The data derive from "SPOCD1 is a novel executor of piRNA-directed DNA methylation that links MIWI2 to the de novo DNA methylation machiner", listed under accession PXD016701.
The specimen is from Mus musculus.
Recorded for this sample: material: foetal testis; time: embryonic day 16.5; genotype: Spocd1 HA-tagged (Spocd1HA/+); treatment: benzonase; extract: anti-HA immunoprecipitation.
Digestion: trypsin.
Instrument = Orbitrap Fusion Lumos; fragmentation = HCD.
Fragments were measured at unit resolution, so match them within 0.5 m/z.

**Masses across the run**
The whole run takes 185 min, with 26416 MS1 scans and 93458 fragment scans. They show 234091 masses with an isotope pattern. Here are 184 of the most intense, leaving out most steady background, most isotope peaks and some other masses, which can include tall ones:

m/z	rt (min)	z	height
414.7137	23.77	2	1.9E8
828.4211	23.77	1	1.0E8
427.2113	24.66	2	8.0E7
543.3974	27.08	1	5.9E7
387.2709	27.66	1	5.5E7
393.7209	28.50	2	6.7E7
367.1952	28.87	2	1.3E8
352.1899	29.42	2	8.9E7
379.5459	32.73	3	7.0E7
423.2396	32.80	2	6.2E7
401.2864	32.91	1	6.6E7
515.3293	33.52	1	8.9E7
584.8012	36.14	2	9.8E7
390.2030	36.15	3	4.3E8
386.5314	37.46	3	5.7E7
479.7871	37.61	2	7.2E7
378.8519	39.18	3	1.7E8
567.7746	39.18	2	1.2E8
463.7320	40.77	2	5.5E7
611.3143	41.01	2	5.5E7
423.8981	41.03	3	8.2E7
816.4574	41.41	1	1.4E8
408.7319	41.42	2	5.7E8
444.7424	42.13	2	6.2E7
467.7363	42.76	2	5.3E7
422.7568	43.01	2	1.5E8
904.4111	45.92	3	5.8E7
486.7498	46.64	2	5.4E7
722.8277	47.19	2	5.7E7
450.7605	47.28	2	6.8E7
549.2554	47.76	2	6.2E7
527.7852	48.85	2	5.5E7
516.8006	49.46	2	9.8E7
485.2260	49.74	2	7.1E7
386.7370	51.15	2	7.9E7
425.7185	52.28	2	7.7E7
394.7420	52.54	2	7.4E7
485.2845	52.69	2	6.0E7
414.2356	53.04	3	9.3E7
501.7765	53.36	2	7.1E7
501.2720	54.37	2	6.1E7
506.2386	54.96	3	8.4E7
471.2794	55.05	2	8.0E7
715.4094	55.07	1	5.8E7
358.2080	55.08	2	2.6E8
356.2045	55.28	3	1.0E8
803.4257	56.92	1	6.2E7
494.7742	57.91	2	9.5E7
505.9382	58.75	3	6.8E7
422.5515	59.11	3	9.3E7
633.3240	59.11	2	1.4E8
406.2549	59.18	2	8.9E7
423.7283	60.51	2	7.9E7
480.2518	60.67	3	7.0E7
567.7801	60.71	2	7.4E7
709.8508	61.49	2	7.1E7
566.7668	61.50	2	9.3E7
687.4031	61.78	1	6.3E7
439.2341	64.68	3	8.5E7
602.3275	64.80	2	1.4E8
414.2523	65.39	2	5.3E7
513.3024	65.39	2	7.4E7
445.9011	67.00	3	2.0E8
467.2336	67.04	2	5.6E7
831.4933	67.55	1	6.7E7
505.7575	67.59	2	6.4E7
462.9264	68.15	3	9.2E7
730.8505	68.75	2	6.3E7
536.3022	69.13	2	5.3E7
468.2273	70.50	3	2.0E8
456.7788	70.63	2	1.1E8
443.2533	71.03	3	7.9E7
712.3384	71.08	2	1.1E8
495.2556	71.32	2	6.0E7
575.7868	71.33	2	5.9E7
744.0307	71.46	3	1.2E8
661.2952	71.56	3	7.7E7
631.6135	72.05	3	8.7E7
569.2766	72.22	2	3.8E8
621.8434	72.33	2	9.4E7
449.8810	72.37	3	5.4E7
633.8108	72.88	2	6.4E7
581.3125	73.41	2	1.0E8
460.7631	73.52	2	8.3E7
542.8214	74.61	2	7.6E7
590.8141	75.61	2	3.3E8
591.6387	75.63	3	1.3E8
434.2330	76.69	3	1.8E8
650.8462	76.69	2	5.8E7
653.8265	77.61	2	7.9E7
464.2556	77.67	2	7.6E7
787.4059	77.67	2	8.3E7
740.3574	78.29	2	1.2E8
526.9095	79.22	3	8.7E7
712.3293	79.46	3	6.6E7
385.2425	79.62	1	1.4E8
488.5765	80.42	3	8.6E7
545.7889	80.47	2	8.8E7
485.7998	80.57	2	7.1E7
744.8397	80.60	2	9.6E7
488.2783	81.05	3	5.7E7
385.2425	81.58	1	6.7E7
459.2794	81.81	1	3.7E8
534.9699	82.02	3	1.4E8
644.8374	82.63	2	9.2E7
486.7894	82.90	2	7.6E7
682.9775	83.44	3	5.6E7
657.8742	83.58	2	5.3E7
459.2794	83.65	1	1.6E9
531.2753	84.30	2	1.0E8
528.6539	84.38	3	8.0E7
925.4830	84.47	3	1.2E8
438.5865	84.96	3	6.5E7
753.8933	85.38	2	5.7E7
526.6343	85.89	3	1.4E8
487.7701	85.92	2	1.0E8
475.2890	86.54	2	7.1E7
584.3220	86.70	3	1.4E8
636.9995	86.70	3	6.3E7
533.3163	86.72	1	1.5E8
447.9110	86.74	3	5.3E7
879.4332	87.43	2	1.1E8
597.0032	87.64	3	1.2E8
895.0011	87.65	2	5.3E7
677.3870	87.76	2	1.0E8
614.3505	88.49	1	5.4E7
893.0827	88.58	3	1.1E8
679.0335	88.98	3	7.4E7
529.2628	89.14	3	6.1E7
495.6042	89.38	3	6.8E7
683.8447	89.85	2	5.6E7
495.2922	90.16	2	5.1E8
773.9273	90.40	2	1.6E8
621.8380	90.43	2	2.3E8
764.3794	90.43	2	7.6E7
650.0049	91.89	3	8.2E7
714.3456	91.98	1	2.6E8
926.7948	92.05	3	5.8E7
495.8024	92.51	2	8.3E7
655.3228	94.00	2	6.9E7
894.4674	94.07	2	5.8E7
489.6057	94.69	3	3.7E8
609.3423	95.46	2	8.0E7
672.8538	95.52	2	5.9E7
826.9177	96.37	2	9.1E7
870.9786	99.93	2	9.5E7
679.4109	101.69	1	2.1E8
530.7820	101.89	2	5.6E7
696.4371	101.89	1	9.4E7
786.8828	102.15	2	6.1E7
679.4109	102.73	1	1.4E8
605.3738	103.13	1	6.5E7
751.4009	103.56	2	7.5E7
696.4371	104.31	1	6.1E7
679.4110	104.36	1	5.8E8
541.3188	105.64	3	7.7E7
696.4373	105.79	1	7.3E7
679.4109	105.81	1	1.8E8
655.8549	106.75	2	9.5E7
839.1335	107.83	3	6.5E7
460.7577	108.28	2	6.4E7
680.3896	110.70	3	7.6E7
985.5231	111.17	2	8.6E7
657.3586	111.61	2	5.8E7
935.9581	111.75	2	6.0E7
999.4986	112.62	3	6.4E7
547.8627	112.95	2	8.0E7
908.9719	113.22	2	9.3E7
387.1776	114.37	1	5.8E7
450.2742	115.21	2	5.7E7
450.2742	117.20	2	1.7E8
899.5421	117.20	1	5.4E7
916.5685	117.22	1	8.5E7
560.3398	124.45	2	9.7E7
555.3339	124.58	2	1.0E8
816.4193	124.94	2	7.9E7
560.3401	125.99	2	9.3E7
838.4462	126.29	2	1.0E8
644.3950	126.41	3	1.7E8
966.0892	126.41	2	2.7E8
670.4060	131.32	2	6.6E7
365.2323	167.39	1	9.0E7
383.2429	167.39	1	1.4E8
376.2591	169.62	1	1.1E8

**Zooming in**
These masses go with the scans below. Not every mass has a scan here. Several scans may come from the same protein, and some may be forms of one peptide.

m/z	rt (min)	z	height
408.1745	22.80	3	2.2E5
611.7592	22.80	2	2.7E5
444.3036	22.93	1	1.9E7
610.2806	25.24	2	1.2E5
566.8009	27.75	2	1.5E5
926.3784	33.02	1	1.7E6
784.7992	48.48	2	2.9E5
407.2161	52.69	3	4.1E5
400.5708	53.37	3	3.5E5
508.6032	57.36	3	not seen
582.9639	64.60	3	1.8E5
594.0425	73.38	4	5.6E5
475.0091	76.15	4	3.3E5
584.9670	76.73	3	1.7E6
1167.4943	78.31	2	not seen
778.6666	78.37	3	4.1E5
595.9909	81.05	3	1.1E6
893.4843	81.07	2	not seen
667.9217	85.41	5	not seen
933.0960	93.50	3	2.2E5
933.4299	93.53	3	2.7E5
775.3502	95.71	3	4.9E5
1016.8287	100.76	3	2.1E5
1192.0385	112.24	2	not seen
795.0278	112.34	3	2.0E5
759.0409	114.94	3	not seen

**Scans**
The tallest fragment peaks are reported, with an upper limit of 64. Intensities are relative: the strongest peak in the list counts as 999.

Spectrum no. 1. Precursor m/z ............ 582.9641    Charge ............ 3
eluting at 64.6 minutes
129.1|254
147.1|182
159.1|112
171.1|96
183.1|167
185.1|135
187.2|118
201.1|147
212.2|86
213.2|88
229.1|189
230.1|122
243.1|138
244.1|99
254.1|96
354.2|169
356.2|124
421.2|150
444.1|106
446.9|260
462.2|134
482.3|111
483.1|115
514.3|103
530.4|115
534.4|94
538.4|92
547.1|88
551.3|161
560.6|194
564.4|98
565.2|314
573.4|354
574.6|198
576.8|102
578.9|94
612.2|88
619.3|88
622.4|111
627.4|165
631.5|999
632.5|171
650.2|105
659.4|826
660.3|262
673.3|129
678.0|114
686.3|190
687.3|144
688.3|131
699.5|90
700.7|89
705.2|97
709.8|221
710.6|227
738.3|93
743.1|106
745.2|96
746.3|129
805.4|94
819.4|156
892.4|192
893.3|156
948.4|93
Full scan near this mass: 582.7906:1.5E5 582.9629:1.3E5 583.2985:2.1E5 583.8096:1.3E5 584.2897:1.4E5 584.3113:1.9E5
Interpretation: KNC(cam)GILIENDQSISR (confident)
What each peak is: 462.2 -> y(4); 705.2 -> y(6); 819.4 -> y(7); 948.4 -> y(8); 243.1 -> b(2); 573.4 -> b(5); 686.3 -> b(6)

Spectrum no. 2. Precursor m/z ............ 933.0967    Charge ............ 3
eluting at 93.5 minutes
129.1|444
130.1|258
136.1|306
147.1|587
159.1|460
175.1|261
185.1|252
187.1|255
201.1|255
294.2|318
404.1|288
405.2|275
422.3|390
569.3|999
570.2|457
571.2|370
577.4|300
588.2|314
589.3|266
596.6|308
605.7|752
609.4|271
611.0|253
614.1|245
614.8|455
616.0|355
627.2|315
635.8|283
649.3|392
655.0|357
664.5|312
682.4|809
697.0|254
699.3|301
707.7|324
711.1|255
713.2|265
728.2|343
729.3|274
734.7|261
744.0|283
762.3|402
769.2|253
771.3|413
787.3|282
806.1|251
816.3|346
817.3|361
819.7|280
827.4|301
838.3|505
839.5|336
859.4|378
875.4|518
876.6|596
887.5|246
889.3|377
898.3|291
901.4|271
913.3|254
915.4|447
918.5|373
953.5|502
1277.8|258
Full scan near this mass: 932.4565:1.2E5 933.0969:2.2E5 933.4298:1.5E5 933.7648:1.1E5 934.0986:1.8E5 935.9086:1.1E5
Interpretation: VSGPSSDC(cam)GSHGQASITTDDGVIFQFK (confident)
What each peak is: 147.1 -> y(1); 294.2 -> y(2); 422.3 -> y(3); 569.3 -> y(4); 682.4 -> y(5); 838.3 -> y(7); 953.5 -> y(8); 635.8 -> y(11)²⁺; 771.3 -> y(14)²⁺; 819.7 -> y(23)³⁺; 1277.8 -> y(24)²⁺; 187.1 -> b(2); 664.5 -> b(14)²⁺; 707.7 -> b(15)²⁺; 129.1 -> y(1)-H2O; 404.1 -> y(3)-H2O; 806.1 -> b(17)-H2O²⁺; 159.1 -> a(2); 570.2 -> y(4) 13C; 839.5 -> y(7) 13C

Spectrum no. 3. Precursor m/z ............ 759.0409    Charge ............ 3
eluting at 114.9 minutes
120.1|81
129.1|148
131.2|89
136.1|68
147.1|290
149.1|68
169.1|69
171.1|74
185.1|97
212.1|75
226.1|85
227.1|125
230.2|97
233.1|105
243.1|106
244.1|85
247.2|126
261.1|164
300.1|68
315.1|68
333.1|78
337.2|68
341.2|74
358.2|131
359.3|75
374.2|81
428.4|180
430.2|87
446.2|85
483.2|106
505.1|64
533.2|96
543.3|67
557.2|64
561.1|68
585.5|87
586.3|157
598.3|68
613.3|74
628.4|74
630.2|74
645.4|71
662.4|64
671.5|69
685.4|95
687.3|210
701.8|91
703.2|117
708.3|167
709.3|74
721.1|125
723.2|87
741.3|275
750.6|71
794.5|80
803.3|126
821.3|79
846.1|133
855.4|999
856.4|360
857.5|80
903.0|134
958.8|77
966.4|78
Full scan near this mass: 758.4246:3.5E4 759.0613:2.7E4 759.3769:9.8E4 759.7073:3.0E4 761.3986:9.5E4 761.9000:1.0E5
Interpretation: MELSC(cam)SLLEQTQPAGPSLWK (confident)
What each peak is: 147.1 -> y(1); 333.1 -> y(2); 446.2 -> y(3); 533.2 -> y(4); 630.2 -> y(5); 687.3 -> y(6); 855.4 -> y(8); 428.4 -> y(8)²⁺; 671.5 -> y(12)²⁺; 261.1 -> b(2); 131.2 -> b(2)²⁺; 374.2 -> b(3); 708.3 -> b(6); 821.3 -> b(7); 129.1 -> y(1)-H2O; 315.1 -> y(2)-H2O; 613.3 -> y(5)-NH3; 966.4 -> y(9)-NH3; 662.4 -> y(12)-H2O²⁺; 243.1 -> b(2)-H2O; 803.3 -> b(7)-H2O; 701.8 -> b(12)-H2O²⁺; 233.1 -> a(2); 709.3 -> b(6) 13C; 856.4 -> y(8) 13C

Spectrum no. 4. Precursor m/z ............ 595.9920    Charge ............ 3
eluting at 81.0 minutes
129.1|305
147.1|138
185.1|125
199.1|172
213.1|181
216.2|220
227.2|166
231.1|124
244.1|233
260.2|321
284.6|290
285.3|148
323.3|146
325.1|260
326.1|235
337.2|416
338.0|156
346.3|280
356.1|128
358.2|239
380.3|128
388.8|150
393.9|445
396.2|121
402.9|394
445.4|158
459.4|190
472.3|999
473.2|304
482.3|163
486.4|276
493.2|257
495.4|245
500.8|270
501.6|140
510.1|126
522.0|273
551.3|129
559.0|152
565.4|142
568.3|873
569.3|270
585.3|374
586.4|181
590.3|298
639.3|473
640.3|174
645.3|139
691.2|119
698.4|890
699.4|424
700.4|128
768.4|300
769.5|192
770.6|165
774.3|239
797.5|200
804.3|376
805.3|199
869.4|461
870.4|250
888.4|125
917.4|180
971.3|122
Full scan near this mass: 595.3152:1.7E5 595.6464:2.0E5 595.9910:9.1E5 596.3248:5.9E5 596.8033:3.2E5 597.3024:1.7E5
Interpretation: SKSENVENTVIIPDIK (confident)
What each peak is: 147.1 -> y(1); 260.2 -> y(2); 472.3 -> y(4); 585.3 -> y(5); 698.4 -> y(6); 797.5 -> y(7); 216.2 -> b(2); 645.3 -> b(6); 323.3 -> b(6)²⁺; 774.3 -> b(7); 888.4 -> b(8); 495.4 -> b(9)²⁺; 129.1 -> y(1)-H2O; 358.2 -> y(3)-NH3; 199.1 -> b(2)-NH3; 486.4 -> b(9)-H2O²⁺; 590.3 -> parent-H2O³⁺; 473.2 -> y(4) 13C; 586.4 -> y(5) 13C; 699.4 -> y(6) 13C

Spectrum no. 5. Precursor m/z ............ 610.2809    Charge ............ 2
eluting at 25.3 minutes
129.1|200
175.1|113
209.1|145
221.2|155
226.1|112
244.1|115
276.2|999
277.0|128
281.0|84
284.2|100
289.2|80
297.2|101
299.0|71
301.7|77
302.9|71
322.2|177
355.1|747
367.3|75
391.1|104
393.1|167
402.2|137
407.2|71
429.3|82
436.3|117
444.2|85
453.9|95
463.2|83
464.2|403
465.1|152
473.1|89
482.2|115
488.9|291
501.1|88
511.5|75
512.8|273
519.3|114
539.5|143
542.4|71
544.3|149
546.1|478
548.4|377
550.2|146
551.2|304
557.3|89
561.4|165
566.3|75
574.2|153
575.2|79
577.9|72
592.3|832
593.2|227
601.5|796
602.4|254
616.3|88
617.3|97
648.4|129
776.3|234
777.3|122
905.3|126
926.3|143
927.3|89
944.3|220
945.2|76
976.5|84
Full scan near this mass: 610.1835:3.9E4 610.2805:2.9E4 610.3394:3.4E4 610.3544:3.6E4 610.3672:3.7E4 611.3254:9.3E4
Interpretation: ENAEQEKDTR (confident)
What each peak is: 175.1 -> y(1); 276.2 -> y(2); 391.1 -> y(3); 519.3 -> y(4); 648.4 -> y(5); 776.3 -> y(6); 905.3 -> y(7); 976.5 -> y(8); 488.9 -> y(8)²⁺; 546.1 -> y(9)²⁺; 244.1 -> b(2); 444.2 -> b(4); 944.3 -> b(8); 226.1 -> b(2)-H2O; 297.2 -> b(3)-H2O; 926.3 -> b(8)-H2O; 601.5 -> parent-H2O²⁺; 777.3 -> y(6) 13C; 927.3 -> b(8)-H2O 13C; 945.2 -> b(8) 13C

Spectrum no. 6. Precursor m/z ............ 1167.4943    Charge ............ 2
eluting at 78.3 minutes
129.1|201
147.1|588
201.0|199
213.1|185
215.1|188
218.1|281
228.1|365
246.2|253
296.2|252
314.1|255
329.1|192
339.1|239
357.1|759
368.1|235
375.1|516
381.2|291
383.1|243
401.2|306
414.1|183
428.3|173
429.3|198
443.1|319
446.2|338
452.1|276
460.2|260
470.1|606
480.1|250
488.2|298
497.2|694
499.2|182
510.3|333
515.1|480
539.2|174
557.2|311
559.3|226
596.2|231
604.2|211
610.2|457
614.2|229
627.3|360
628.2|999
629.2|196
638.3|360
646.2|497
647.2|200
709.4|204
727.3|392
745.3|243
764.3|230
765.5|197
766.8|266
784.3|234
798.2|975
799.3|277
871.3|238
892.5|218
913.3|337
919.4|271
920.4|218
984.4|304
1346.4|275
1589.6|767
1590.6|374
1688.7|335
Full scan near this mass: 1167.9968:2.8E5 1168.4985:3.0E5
Interpretation: SGTELSAVGSVC(cam)SDADC(cam)QEYAK (confident)
What each peak is: 147.1 -> y(1); 218.1 -> y(2); 381.2 -> y(3); 510.3 -> y(4); 638.3 -> y(5); 798.2 -> y(6); 913.3 -> y(7); 984.4 -> y(8); 1346.4 -> y(11); 766.8 -> y(13)²⁺; 1589.6 -> y(14); 1688.7 -> y(15); 246.2 -> b(3); 375.1 -> b(4); 488.2 -> b(5); 646.2 -> b(7); 745.3 -> b(8); 129.1 -> y(1)-H2O; 201.0 -> y(2)-NH3; 228.1 -> b(3)-H2O; 357.1 -> b(4)-H2O; 470.1 -> b(5)-H2O; 557.2 -> b(6)-H2O; 628.2 -> b(7)-H2O; 727.3 -> b(8)-H2O; 784.3 -> b(9)-H2O; 460.2 -> a(5); 871.3 -> b(10)-H2O or y(16)-H2O²⁺; 629.2 -> b(7)-H2O 13C; 647.2 -> b(7) 13C; 799.3 -> y(6) 13C; 1590.6 -> y(14) 13C

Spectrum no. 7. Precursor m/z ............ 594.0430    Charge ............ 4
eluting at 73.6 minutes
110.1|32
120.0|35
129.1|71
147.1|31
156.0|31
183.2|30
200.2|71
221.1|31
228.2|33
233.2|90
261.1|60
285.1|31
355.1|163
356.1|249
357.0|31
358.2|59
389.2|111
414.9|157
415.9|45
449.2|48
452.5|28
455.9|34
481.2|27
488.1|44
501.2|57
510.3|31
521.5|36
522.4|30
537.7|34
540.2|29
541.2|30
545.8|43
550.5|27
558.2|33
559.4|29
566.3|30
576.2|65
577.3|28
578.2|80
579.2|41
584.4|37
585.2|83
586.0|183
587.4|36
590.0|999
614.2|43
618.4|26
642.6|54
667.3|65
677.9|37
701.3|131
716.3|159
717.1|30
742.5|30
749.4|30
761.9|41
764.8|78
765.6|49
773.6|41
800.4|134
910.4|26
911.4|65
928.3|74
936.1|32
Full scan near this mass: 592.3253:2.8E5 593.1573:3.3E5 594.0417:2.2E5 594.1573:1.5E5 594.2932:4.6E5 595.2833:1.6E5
Interpretation: QVFKEEEEAIKVDLHEGC(cam)GR (confident)
What each peak is: 449.2 -> y(4); 578.2 -> y(5); 414.9 -> y(7)²⁺; 586.0 -> y(10)²⁺; 677.9 -> y(12)²⁺; 742.5 -> y(13)²⁺; 936.1 -> y(16)²⁺; 228.2 -> b(2); 200.2 -> a(2); 716.3 -> y(18)³⁺ or b(12)²⁺; 110.1 -> immonium H; 120.0 -> immonium F; 579.2 -> y(5) 13C

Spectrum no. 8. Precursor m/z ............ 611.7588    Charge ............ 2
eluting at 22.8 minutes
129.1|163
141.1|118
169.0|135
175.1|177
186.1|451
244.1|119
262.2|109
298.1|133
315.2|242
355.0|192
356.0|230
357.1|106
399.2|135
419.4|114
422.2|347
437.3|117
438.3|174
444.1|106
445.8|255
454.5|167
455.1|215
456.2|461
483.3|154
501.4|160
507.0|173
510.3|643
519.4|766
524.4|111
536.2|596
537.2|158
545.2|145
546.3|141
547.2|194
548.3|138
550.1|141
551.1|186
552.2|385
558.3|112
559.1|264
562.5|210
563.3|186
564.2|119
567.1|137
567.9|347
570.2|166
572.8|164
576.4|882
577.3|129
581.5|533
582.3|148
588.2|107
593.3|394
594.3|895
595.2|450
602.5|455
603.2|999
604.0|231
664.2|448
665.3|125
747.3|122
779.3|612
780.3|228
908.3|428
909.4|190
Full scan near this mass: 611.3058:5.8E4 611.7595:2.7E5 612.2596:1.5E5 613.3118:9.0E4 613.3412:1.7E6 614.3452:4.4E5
Interpretation: ANEEDKNC(cam)SR (confident)
What each peak is: 175.1 -> y(1); 262.2 -> y(2); 422.2 -> y(3); 536.2 -> y(4); 664.2 -> y(5); 779.3 -> y(6); 908.3 -> y(7); 519.4 -> y(8)²⁺; 576.4 -> y(9)²⁺; 186.1 -> b(2); 315.2 -> b(3); 444.1 -> b(4); 559.1 -> b(5); 244.1 -> y(2)-H2O; 169.0 -> b(2)-NH3; 298.1 -> b(3)-NH3; 602.5 -> parent-H2O²⁺; 537.2 -> y(4) 13C; 665.3 -> y(5) 13C; 780.3 -> y(6) 13C; 909.4 -> y(7) 13C

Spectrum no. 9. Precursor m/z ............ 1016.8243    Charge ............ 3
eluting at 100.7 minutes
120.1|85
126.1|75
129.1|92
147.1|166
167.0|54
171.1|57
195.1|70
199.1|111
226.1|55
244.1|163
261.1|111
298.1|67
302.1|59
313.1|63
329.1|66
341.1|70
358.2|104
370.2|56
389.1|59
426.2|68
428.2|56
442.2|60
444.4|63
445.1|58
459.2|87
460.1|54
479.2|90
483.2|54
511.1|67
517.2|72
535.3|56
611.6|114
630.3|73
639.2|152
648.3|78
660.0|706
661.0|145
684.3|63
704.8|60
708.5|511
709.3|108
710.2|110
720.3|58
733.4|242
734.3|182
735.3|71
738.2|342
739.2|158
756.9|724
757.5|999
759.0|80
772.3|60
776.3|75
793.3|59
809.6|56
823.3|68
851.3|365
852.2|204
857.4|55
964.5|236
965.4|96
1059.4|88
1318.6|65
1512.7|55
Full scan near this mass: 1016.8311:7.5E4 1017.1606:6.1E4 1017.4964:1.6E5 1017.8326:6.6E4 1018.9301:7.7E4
Interpretation: HEDEQVLLDQNSQPPPPSPFSVQAFNK (confident)
What each peak is: 147.1 -> y(1); 261.1 -> y(2); 479.2 -> y(4); 793.3 -> y(7); 611.6 -> y(11)²⁺; 1318.6 -> y(12); 660.0 -> y(12)²⁺; 708.5 -> y(13)²⁺; 1512.7 -> y(14); 756.9 -> y(14)²⁺; 511.1 -> b(4); 639.2 -> b(5); 738.2 -> b(6); 851.3 -> b(7); 426.2 -> b(7)²⁺; 964.5 -> b(8); 704.8 -> b(12)²⁺; 129.1 -> y(1)-H2O; 244.1 -> y(2)-NH3; 776.3 -> y(7)-NH3; 720.3 -> b(6)-H2O; 710.2 -> a(6); 120.1 -> immonium F; 739.2 -> b(6) 13C; 852.2 -> b(7) 13C; 965.4 -> b(8) 13C

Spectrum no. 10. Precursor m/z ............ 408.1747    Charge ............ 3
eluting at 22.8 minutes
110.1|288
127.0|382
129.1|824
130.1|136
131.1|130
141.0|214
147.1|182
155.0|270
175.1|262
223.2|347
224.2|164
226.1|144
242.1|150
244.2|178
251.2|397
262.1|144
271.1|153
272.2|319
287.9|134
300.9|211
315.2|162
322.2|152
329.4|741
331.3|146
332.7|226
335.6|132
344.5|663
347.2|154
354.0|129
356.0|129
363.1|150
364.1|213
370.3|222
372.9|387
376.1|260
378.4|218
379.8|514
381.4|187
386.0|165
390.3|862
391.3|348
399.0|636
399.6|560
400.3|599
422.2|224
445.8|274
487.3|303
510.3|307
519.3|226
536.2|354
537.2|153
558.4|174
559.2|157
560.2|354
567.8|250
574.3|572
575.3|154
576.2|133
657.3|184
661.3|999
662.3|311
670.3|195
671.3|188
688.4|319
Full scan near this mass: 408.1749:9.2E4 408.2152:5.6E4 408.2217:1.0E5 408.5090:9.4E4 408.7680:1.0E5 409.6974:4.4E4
Same neutral mass as scan 8, in a different charge state and at about the same time. The peaks in common include that scan's b(3), y(1), y(2), y(3) and y(4).
Interpretation: ANEEDKNC(cam)SR (confident)
What each peak is: 175.1 -> y(1); 262.1 -> y(2); 422.2 -> y(3); 536.2 -> y(4); 332.7 -> y(5)²⁺; 390.3 -> y(6)²⁺; 315.2 -> b(3); 344.5 -> b(6)²⁺; 519.3 -> y(8)²⁺ or y(4)-NH3; 537.2 -> y(4) 13C

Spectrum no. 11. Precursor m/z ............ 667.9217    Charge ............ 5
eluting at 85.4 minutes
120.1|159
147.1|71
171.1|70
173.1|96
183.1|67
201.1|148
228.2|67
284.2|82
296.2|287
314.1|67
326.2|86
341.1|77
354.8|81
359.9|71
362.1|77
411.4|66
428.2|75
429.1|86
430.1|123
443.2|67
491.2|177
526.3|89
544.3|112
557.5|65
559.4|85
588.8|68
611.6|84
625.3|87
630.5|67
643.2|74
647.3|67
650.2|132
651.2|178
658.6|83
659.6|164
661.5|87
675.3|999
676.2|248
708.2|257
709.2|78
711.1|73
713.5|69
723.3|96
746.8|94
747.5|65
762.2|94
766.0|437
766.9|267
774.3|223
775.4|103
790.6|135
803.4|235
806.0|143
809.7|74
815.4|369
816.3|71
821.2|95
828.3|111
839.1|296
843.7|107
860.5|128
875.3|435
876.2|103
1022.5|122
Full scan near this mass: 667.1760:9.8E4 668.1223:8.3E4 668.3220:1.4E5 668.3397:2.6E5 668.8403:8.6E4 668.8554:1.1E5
Interpretation: GKQLEGTEC(cam)PLHVVHPPTGEEFALGC(cam)GVC(cam)R at M+1 (fairly confident)
What each peak is: 491.2 -> y(4); 651.2 -> y(5); 326.2 -> y(5)²⁺; 708.2 -> y(6); 354.8 -> y(6)²⁺; 821.2 -> y(7); 411.4 -> y(7)²⁺; 314.1 -> b(3); 843.7 -> b(15)²⁺; 875.3 -> y(8)-NH3; 1022.5 -> y(9)-NH3; 296.2 -> b(3)-H2O; 766.0 -> b(21)³⁺ or b(14)-H2O²⁺; 815.4 -> b(22)³⁺ or a(8); 120.1 -> immonium F; 709.2 -> y(6) 13C; 876.2 -> y(8)-NH3 13C

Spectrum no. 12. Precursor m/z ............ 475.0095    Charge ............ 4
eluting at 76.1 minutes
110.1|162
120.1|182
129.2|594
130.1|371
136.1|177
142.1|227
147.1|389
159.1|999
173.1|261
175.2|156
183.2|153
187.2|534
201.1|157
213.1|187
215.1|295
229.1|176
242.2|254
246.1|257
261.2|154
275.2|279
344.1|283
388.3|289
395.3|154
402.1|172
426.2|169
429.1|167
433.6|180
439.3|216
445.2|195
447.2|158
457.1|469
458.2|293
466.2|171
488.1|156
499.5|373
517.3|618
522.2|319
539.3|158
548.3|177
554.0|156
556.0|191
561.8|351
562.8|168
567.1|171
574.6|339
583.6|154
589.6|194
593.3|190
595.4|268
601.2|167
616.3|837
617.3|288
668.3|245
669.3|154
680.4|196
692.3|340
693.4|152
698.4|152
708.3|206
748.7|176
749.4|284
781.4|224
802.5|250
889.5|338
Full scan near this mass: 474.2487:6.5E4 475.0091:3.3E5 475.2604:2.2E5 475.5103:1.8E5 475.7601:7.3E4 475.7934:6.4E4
Interpretation: LTSVHENLNSWVELKK (confident)
What each peak is: 147.1 -> y(1); 275.2 -> y(2); 388.3 -> y(3); 517.3 -> y(4); 616.3 -> y(5); 802.5 -> y(6); 889.5 -> y(7); 445.2 -> y(7)²⁺; 680.4 -> y(11)²⁺; 749.4 -> y(12)²⁺; 561.8 -> y(14)³⁺; 215.1 -> b(2); 781.4 -> b(7); 548.3 -> b(10)²⁺; 129.2 -> y(1)-H2O; 539.3 -> b(10)-H2O²⁺; 187.2 -> a(2); 110.1 -> immonium H; 159.1 -> immonium W; 617.3 -> y(5) 13C

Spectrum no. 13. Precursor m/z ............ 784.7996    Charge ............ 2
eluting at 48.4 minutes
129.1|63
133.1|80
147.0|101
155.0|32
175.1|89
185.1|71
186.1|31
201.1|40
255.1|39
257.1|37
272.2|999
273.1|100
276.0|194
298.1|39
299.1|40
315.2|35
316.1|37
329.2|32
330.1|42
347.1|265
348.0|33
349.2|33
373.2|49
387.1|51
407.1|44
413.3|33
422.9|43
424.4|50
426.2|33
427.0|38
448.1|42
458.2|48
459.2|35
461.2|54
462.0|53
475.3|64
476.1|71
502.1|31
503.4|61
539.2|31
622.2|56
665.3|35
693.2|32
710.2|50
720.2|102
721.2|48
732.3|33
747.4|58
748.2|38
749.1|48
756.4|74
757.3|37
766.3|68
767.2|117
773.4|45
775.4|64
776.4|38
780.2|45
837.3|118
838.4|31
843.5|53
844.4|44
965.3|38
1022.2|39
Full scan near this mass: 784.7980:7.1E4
Interpretation: C(cam)DAEAGQGDDYDPR (confident)
What each peak is: 175.1 -> y(1); 272.2 -> y(2); 387.1 -> y(3); 665.3 -> y(5); 780.2 -> y(6); 837.3 -> y(7); 965.3 -> y(8); 276.0 -> b(2); 347.1 -> b(3); 476.1 -> b(4); 732.3 -> b(7); 255.1 -> y(2)-NH3; 458.2 -> b(4)-H2O; 133.1 -> a(1); 448.1 -> a(4); 838.4 -> y(7) 13C

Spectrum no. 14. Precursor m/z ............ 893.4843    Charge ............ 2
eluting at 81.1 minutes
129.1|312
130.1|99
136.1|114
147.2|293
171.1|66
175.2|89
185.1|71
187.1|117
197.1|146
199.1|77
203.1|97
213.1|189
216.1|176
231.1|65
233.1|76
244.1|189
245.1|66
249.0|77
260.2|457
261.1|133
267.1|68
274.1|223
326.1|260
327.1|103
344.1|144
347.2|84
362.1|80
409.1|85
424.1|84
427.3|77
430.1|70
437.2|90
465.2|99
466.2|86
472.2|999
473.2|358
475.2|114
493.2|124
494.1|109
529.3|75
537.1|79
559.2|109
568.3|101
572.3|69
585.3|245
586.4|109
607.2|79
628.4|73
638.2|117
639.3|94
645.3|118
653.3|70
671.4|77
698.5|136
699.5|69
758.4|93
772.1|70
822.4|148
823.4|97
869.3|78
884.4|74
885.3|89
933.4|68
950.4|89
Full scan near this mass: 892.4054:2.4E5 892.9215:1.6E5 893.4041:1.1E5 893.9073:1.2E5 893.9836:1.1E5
The same neutral mass as scan 4, at another charge and at about the same time. Recurring here: scan 4's b(2), b(6), y(1), y(2), y(4), y(5) and y(6).
Interpretation: SKSENVENTVIIPDIK (fairly confident)
What each peak is: 147.2 -> y(1); 260.2 -> y(2); 472.2 -> y(4); 585.3 -> y(5); 698.5 -> y(6); 216.1 -> b(2); 645.3 -> b(6); 129.1 -> y(1)-H2O; 199.1 -> b(2)-NH3; 529.3 -> b(5)-NH3; 628.4 -> b(6)-NH3; 884.4 -> parent-H2O²⁺; 473.2 -> y(4) 13C; 586.4 -> y(5) 13C; 699.5 -> y(6) 13C

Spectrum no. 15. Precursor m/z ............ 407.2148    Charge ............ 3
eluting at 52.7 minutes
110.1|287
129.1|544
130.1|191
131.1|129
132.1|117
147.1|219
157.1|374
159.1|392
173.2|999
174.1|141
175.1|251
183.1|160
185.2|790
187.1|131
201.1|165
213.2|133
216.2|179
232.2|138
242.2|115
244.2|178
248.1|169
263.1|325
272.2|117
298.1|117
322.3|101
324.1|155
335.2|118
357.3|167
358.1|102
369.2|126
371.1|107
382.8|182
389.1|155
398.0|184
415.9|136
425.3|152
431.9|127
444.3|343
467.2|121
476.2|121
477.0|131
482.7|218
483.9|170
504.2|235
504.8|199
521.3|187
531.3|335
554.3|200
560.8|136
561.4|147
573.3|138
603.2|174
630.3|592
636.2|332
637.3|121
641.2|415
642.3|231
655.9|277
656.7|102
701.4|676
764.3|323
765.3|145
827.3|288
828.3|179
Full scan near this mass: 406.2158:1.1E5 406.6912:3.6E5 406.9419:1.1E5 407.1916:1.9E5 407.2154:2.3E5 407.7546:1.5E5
Interpretation: VLGWKDGESTK (confident)
What each peak is: 147.1 -> y(1); 248.1 -> y(2); 335.2 -> y(3); 521.3 -> y(5); 636.2 -> y(6); 764.3 -> y(7); 382.8 -> y(7)²⁺; 560.8 -> y(10)²⁺; 213.2 -> b(2); 129.1 -> y(1)-H2O; 185.2 -> a(2); 242.2 -> a(3); 504.2 -> y(9)²⁺ or y(5)-NH3; 159.1 -> immonium W; 637.3 -> y(6) 13C; 765.3 -> y(7) 13C

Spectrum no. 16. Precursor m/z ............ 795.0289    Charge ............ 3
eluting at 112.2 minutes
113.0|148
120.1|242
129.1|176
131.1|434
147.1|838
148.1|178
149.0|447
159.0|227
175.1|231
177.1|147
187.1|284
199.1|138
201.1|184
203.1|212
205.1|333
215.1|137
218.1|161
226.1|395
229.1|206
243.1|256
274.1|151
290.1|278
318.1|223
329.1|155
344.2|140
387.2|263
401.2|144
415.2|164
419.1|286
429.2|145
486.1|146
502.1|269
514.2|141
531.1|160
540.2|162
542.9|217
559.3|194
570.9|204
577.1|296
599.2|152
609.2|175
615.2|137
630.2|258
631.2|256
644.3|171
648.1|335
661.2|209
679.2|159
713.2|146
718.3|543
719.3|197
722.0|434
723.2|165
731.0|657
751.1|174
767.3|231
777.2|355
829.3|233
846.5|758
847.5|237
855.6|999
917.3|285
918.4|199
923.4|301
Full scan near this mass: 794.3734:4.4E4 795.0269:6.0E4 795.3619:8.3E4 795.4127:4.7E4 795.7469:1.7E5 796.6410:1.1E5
Interpretation: WMTIEFDPQC(cam)GTAQSEDVIR (confident)
What each peak is: 175.1 -> y(1); 387.2 -> y(3); 502.1 -> y(4); 718.3 -> y(6); 846.5 -> y(7); 917.3 -> y(8); 731.0 -> y(13)²⁺; 318.1 -> b(2); 419.1 -> b(3); 661.2 -> b(5); 923.4 -> b(7); 829.3 -> y(7)-NH3; 514.2 -> b(4)-H2O; 290.1 -> a(2); 120.1 -> immonium F; 159.0 -> immonium W; 719.3 -> y(6) 13C; 847.5 -> y(7) 13C; 918.4 -> y(8) 13C

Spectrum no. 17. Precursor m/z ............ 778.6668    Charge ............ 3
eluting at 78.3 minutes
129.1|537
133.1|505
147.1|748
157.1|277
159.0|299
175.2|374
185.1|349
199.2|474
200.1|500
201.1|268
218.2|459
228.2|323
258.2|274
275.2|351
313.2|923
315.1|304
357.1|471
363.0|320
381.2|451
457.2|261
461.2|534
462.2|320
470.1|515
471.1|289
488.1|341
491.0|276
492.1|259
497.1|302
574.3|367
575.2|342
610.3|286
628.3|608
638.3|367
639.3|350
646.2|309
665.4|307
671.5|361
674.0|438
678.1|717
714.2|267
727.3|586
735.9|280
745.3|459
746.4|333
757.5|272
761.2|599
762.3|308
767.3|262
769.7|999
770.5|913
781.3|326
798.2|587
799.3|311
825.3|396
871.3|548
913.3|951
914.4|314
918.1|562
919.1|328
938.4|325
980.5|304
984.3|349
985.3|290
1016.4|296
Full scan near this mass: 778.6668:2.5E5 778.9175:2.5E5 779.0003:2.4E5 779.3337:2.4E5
The same neutral mass as scan 6, at another charge and at about the same time. The peaks in common include scan 6's b(8), y(1), y(2), y(3), y(5), y(6), y(7) and y(8).
Interpretation: SGTELSAVGSVC(cam)SDADC(cam)QEYAK (confident)
What each peak is: 147.1 -> y(1); 218.2 -> y(2); 381.2 -> y(3); 638.3 -> y(5); 798.2 -> y(6); 913.3 -> y(7); 457.2 -> y(7)²⁺; 984.3 -> y(8); 674.0 -> y(11)²⁺; 767.3 -> y(13)²⁺; 980.5 -> y(18)²⁺; 488.1 -> b(5); 646.2 -> b(7); 745.3 -> b(8); 200.1 -> y(2)-H2O; 714.2 -> y(12)-H2O²⁺; 799.3 -> y(6) 13C; 914.4 -> y(7) 13C

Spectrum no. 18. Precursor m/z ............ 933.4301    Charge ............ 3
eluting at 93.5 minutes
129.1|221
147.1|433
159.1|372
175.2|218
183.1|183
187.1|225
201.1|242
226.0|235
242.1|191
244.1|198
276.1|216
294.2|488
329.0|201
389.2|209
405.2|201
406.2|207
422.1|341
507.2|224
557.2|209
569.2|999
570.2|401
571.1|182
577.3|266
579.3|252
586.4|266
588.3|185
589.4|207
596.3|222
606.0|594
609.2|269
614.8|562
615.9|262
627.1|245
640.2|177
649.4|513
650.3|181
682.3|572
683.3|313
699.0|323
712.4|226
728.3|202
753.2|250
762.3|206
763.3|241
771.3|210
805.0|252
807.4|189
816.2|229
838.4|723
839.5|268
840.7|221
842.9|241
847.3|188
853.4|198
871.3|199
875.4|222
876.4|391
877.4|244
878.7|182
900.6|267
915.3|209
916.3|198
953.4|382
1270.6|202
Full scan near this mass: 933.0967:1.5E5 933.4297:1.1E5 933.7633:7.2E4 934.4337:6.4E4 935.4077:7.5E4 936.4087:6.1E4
Interpretation: VSGPSSDC(cam)GSHGQASITTDDGVIFQFK at M+1 (fairly confident)
What each peak is: 147.1 -> y(1); 294.2 -> y(2); 422.1 -> y(3); 569.2 -> y(4); 682.3 -> y(5); 838.4 -> y(7); 953.4 -> y(8); 1270.6 -> y(11); 771.3 -> y(14)²⁺; 871.3 -> y(25)³⁺; 187.1 -> b(2); 244.1 -> b(3); 847.3 -> b(9); 129.1 -> y(1)-H2O; 276.1 -> y(2)-H2O; 405.2 -> y(3)-NH3; 226.0 -> b(3)-H2O; 699.0 -> b(15)-H2O²⁺; 159.1 -> a(2); 570.2 -> y(4) 13C; 683.3 -> y(5) 13C; 839.5 -> y(7) 13C

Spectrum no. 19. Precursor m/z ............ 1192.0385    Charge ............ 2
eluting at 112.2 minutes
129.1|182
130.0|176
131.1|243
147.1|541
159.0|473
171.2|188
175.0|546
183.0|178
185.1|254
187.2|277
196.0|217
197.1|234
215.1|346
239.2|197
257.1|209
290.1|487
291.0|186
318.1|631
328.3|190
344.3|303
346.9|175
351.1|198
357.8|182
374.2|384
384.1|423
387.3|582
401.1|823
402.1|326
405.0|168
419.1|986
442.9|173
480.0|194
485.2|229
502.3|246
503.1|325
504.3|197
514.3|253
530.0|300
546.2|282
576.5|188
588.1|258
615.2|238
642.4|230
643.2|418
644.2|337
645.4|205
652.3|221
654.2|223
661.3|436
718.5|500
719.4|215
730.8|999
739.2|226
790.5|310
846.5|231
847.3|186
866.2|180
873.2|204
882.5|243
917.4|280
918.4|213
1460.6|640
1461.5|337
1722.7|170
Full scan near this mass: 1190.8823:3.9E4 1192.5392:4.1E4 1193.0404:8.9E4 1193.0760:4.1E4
Same neutral mass as scan 16, at another charge and at about the same time. Recurring here: scan 16's b(5), y(1), y(3), y(4), y(6), y(7), y(8) and y(13)²⁺.
Interpretation: WMTIEFDPQC(cam)GTAQSEDVIR (confident)
What each peak is: 175.0 -> y(1); 387.3 -> y(3); 502.3 -> y(4); 718.5 -> y(6); 846.5 -> y(7); 917.4 -> y(8); 1460.6 -> y(13); 730.8 -> y(13)²⁺; 1722.7 -> y(15); 318.1 -> b(2); 419.1 -> b(3); 661.3 -> b(5); 485.2 -> y(4)-NH3; 401.1 -> b(3)-H2O; 514.3 -> b(4)-H2O; 643.2 -> b(5)-H2O; 290.1 -> a(2); 719.4 -> y(6) 13C; 1461.5 -> y(13) 13C

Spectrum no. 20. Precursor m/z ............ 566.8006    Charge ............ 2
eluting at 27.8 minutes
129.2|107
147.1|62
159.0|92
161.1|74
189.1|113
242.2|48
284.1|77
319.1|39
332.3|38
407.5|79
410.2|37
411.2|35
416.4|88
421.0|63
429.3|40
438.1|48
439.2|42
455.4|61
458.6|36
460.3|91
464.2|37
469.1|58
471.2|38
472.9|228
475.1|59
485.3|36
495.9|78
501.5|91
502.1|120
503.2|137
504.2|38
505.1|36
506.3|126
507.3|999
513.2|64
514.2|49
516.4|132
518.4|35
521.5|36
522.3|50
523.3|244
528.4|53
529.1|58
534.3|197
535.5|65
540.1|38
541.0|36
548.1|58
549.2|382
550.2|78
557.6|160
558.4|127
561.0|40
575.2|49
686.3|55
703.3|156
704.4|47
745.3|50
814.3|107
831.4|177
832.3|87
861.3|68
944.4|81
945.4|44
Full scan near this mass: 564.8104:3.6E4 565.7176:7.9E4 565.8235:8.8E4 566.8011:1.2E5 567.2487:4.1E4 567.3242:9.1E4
Interpretation: TSLQQDQGKK (confident)
What each peak is: 147.1 -> y(1); 332.3 -> y(3); 460.3 -> y(4); 575.2 -> y(5); 703.3 -> y(6); 831.4 -> y(7); 416.4 -> y(7)²⁺; 944.4 -> y(8); 472.9 -> y(8)²⁺; 516.4 -> y(9)²⁺; 189.1 -> b(2); 686.3 -> y(6)-NH3; 814.3 -> y(7)-NH3; 507.3 -> y(9)-H2O²⁺; 284.1 -> b(3)-H2O; 161.1 -> a(2); 557.6 -> parent-H2O²⁺; 704.4 -> y(6) 13C; 832.3 -> y(7) 13C; 945.4 -> y(8) 13C

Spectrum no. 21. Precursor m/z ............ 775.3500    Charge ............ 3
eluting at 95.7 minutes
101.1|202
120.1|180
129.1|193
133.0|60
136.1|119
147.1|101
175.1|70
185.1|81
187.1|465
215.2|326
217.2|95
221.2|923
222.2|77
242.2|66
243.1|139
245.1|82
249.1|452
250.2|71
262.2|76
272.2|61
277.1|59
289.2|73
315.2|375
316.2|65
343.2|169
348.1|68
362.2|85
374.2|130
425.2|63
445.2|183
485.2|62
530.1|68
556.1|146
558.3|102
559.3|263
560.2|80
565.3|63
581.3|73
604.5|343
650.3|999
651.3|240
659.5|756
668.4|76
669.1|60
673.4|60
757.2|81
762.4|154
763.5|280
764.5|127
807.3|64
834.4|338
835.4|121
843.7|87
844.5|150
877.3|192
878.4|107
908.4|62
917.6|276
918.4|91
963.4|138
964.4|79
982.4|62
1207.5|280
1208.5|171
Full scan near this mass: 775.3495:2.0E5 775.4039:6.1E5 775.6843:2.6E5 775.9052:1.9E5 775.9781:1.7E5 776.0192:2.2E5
Interpretation: TFLEFC(cam)KEN(deam)GGYTGC(cam)PFPAK (leaning)
What each peak is: 147.1 -> y(1); 315.2 -> y(3); 559.3 -> y(5); 877.3 -> y(8); 843.7 -> y(15)²⁺; 917.6 -> y(16)²⁺; 982.4 -> y(17)²⁺; 249.1 -> b(2); 362.2 -> b(3); 129.1 -> y(1)-H2O; 445.2 -> y(4)-NH3; 221.2 -> a(2); 120.1 -> immonium F; 136.1 -> immonium Y; 560.2 -> y(5) 13C; 878.4 -> y(8) 13C

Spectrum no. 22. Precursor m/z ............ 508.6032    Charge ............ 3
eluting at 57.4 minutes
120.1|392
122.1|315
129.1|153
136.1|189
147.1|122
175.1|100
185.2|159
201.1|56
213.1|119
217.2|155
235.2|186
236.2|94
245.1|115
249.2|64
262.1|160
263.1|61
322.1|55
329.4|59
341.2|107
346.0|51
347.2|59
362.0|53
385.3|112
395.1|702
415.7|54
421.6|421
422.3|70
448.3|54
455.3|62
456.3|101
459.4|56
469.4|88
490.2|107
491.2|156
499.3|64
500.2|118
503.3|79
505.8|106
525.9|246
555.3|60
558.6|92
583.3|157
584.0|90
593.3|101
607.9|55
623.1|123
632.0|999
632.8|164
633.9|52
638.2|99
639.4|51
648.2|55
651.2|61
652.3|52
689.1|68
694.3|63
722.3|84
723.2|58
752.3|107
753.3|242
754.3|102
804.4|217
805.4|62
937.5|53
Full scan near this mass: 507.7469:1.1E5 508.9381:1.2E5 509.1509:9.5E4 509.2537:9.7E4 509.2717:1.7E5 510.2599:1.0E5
Interpretation: FNPDLSKEHAPIR (confident)
What each peak is: 175.1 -> y(1); 385.3 -> y(3); 456.3 -> y(4); 593.3 -> y(5); 722.3 -> y(6); 362.0 -> y(6)²⁺; 937.5 -> y(8); 469.4 -> y(8)²⁺; 583.3 -> y(10)²⁺; 632.0 -> y(11)²⁺; 421.6 -> y(11)³⁺; 689.1 -> y(12)²⁺; 262.1 -> b(2); 623.1 -> y(11)-H2O²⁺; 245.1 -> b(2)-NH3; 341.2 -> b(3)-H2O; 525.9 -> y(9)²⁺ or b(9)-H2O²⁺; 120.1 -> immonium F

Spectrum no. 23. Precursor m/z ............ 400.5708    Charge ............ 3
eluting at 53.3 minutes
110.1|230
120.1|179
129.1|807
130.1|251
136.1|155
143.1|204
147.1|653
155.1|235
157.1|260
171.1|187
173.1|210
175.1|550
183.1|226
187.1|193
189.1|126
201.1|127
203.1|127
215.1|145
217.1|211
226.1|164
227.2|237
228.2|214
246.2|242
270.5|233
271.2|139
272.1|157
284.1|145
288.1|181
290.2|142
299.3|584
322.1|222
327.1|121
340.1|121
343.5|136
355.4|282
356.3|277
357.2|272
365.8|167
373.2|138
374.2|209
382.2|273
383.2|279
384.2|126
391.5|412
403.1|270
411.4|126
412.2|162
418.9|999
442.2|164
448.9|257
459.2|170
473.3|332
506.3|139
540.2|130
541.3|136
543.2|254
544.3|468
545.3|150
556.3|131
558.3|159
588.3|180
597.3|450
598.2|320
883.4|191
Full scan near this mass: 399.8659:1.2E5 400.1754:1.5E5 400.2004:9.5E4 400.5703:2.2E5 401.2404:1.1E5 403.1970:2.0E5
Interpretation: STKPELAVQVK (confident)
What each peak is: 147.1 -> y(1); 246.2 -> y(2); 374.2 -> y(3); 473.3 -> y(4); 544.3 -> y(5); 883.4 -> y(8); 442.2 -> y(8)²⁺; 506.3 -> y(9)²⁺; 189.1 -> b(2); 543.2 -> b(5); 272.1 -> b(5)²⁺; 129.1 -> y(1)-H2O; 545.3 -> y(5) 13C

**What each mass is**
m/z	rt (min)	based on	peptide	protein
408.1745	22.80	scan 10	ANEEDKNC(cam)SR	Mycbp2
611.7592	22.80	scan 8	ANEEDKNC(cam)SR	Mycbp2
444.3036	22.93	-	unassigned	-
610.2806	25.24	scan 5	ENAEQEKDTR	Mycbp2
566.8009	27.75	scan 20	TSLQQDQGKK	Mycbp2
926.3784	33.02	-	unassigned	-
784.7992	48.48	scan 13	C(cam)DAEAGQGDDYDPR	Mycbp2
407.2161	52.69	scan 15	VLGWKDGESTK	Mycbp2
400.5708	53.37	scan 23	STKPELAVQVK	Nbn
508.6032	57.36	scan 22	FNPDLSKEHAPIR	Mycbp2
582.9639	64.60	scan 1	KNC(cam)GILIENDQSISR	Nbn
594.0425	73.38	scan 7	QVFKEEEEAIKVDLHEGC(cam)GR	Mycbp2
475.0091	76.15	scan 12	LTSVHENLNSWVELKK	Mycbp2
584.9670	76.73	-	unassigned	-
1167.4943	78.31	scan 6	SGTELSAVGSVC(cam)SDADC(cam)QEYAK	Mycbp2
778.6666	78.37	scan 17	SGTELSAVGSVC(cam)SDADC(cam)QEYAK	Mycbp2
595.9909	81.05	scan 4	SKSENVENTVIIPDIK	Mycbp2
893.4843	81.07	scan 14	SKSENVENTVIIPDIK	Mycbp2
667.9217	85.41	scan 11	GKQLEGTEC(cam)PLHVVHPPTGEEFALGC(cam)GVC(cam)R at M+1	Mycbp2
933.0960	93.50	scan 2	VSGPSSDC(cam)GSHGQASITTDDGVIFQFK	Mycbp2
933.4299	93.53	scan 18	VSGPSSDC(cam)GSHGQASITTDDGVIFQFK at M+1	Mycbp2
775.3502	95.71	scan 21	TFLEFC(cam)KEN(deam)GGYTGC(cam)PFPAK (uncertain)	Mov10, if the peptide is right
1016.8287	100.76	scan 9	HEDEQVLLDQNSQPPPPSPFSVQAFNK	Mycbp2
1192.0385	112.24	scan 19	WMTIEFDPQC(cam)GTAQSEDVIR	Mycbp2
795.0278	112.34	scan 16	WMTIEFDPQC(cam)GTAQSEDVIR	Mycbp2
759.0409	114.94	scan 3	MELSC(cam)SLLEQTQPAGPSLWK	Nbn

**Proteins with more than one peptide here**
- Scans 1, 3 and 23: 3 peptides of Nibrin (Nbn, Q9R207). These scans cover residues 29-43, 483-502 and 567-577 of its 751 residues.
- Scans 2, 4, 5, 6, 7, 8, 9, 10, 11, 12, 13, 14, 15, 16, 17, 18, 19, 20 and 22: 14 peptides of E3 ubiquitin-protein ligase MYCBP2 (Mycbp2, Q7TPH6). These scans cover residues 125-140, 1337-1363, 1896-1905, 2044-2063, 2080-2095, 2315-2324, 2690-2716, 3129-3141, 3692-3701, 3940-3950, 4372-4391, 4434-4455, 4629-4642 and 4715-4744 of its 4749 residues.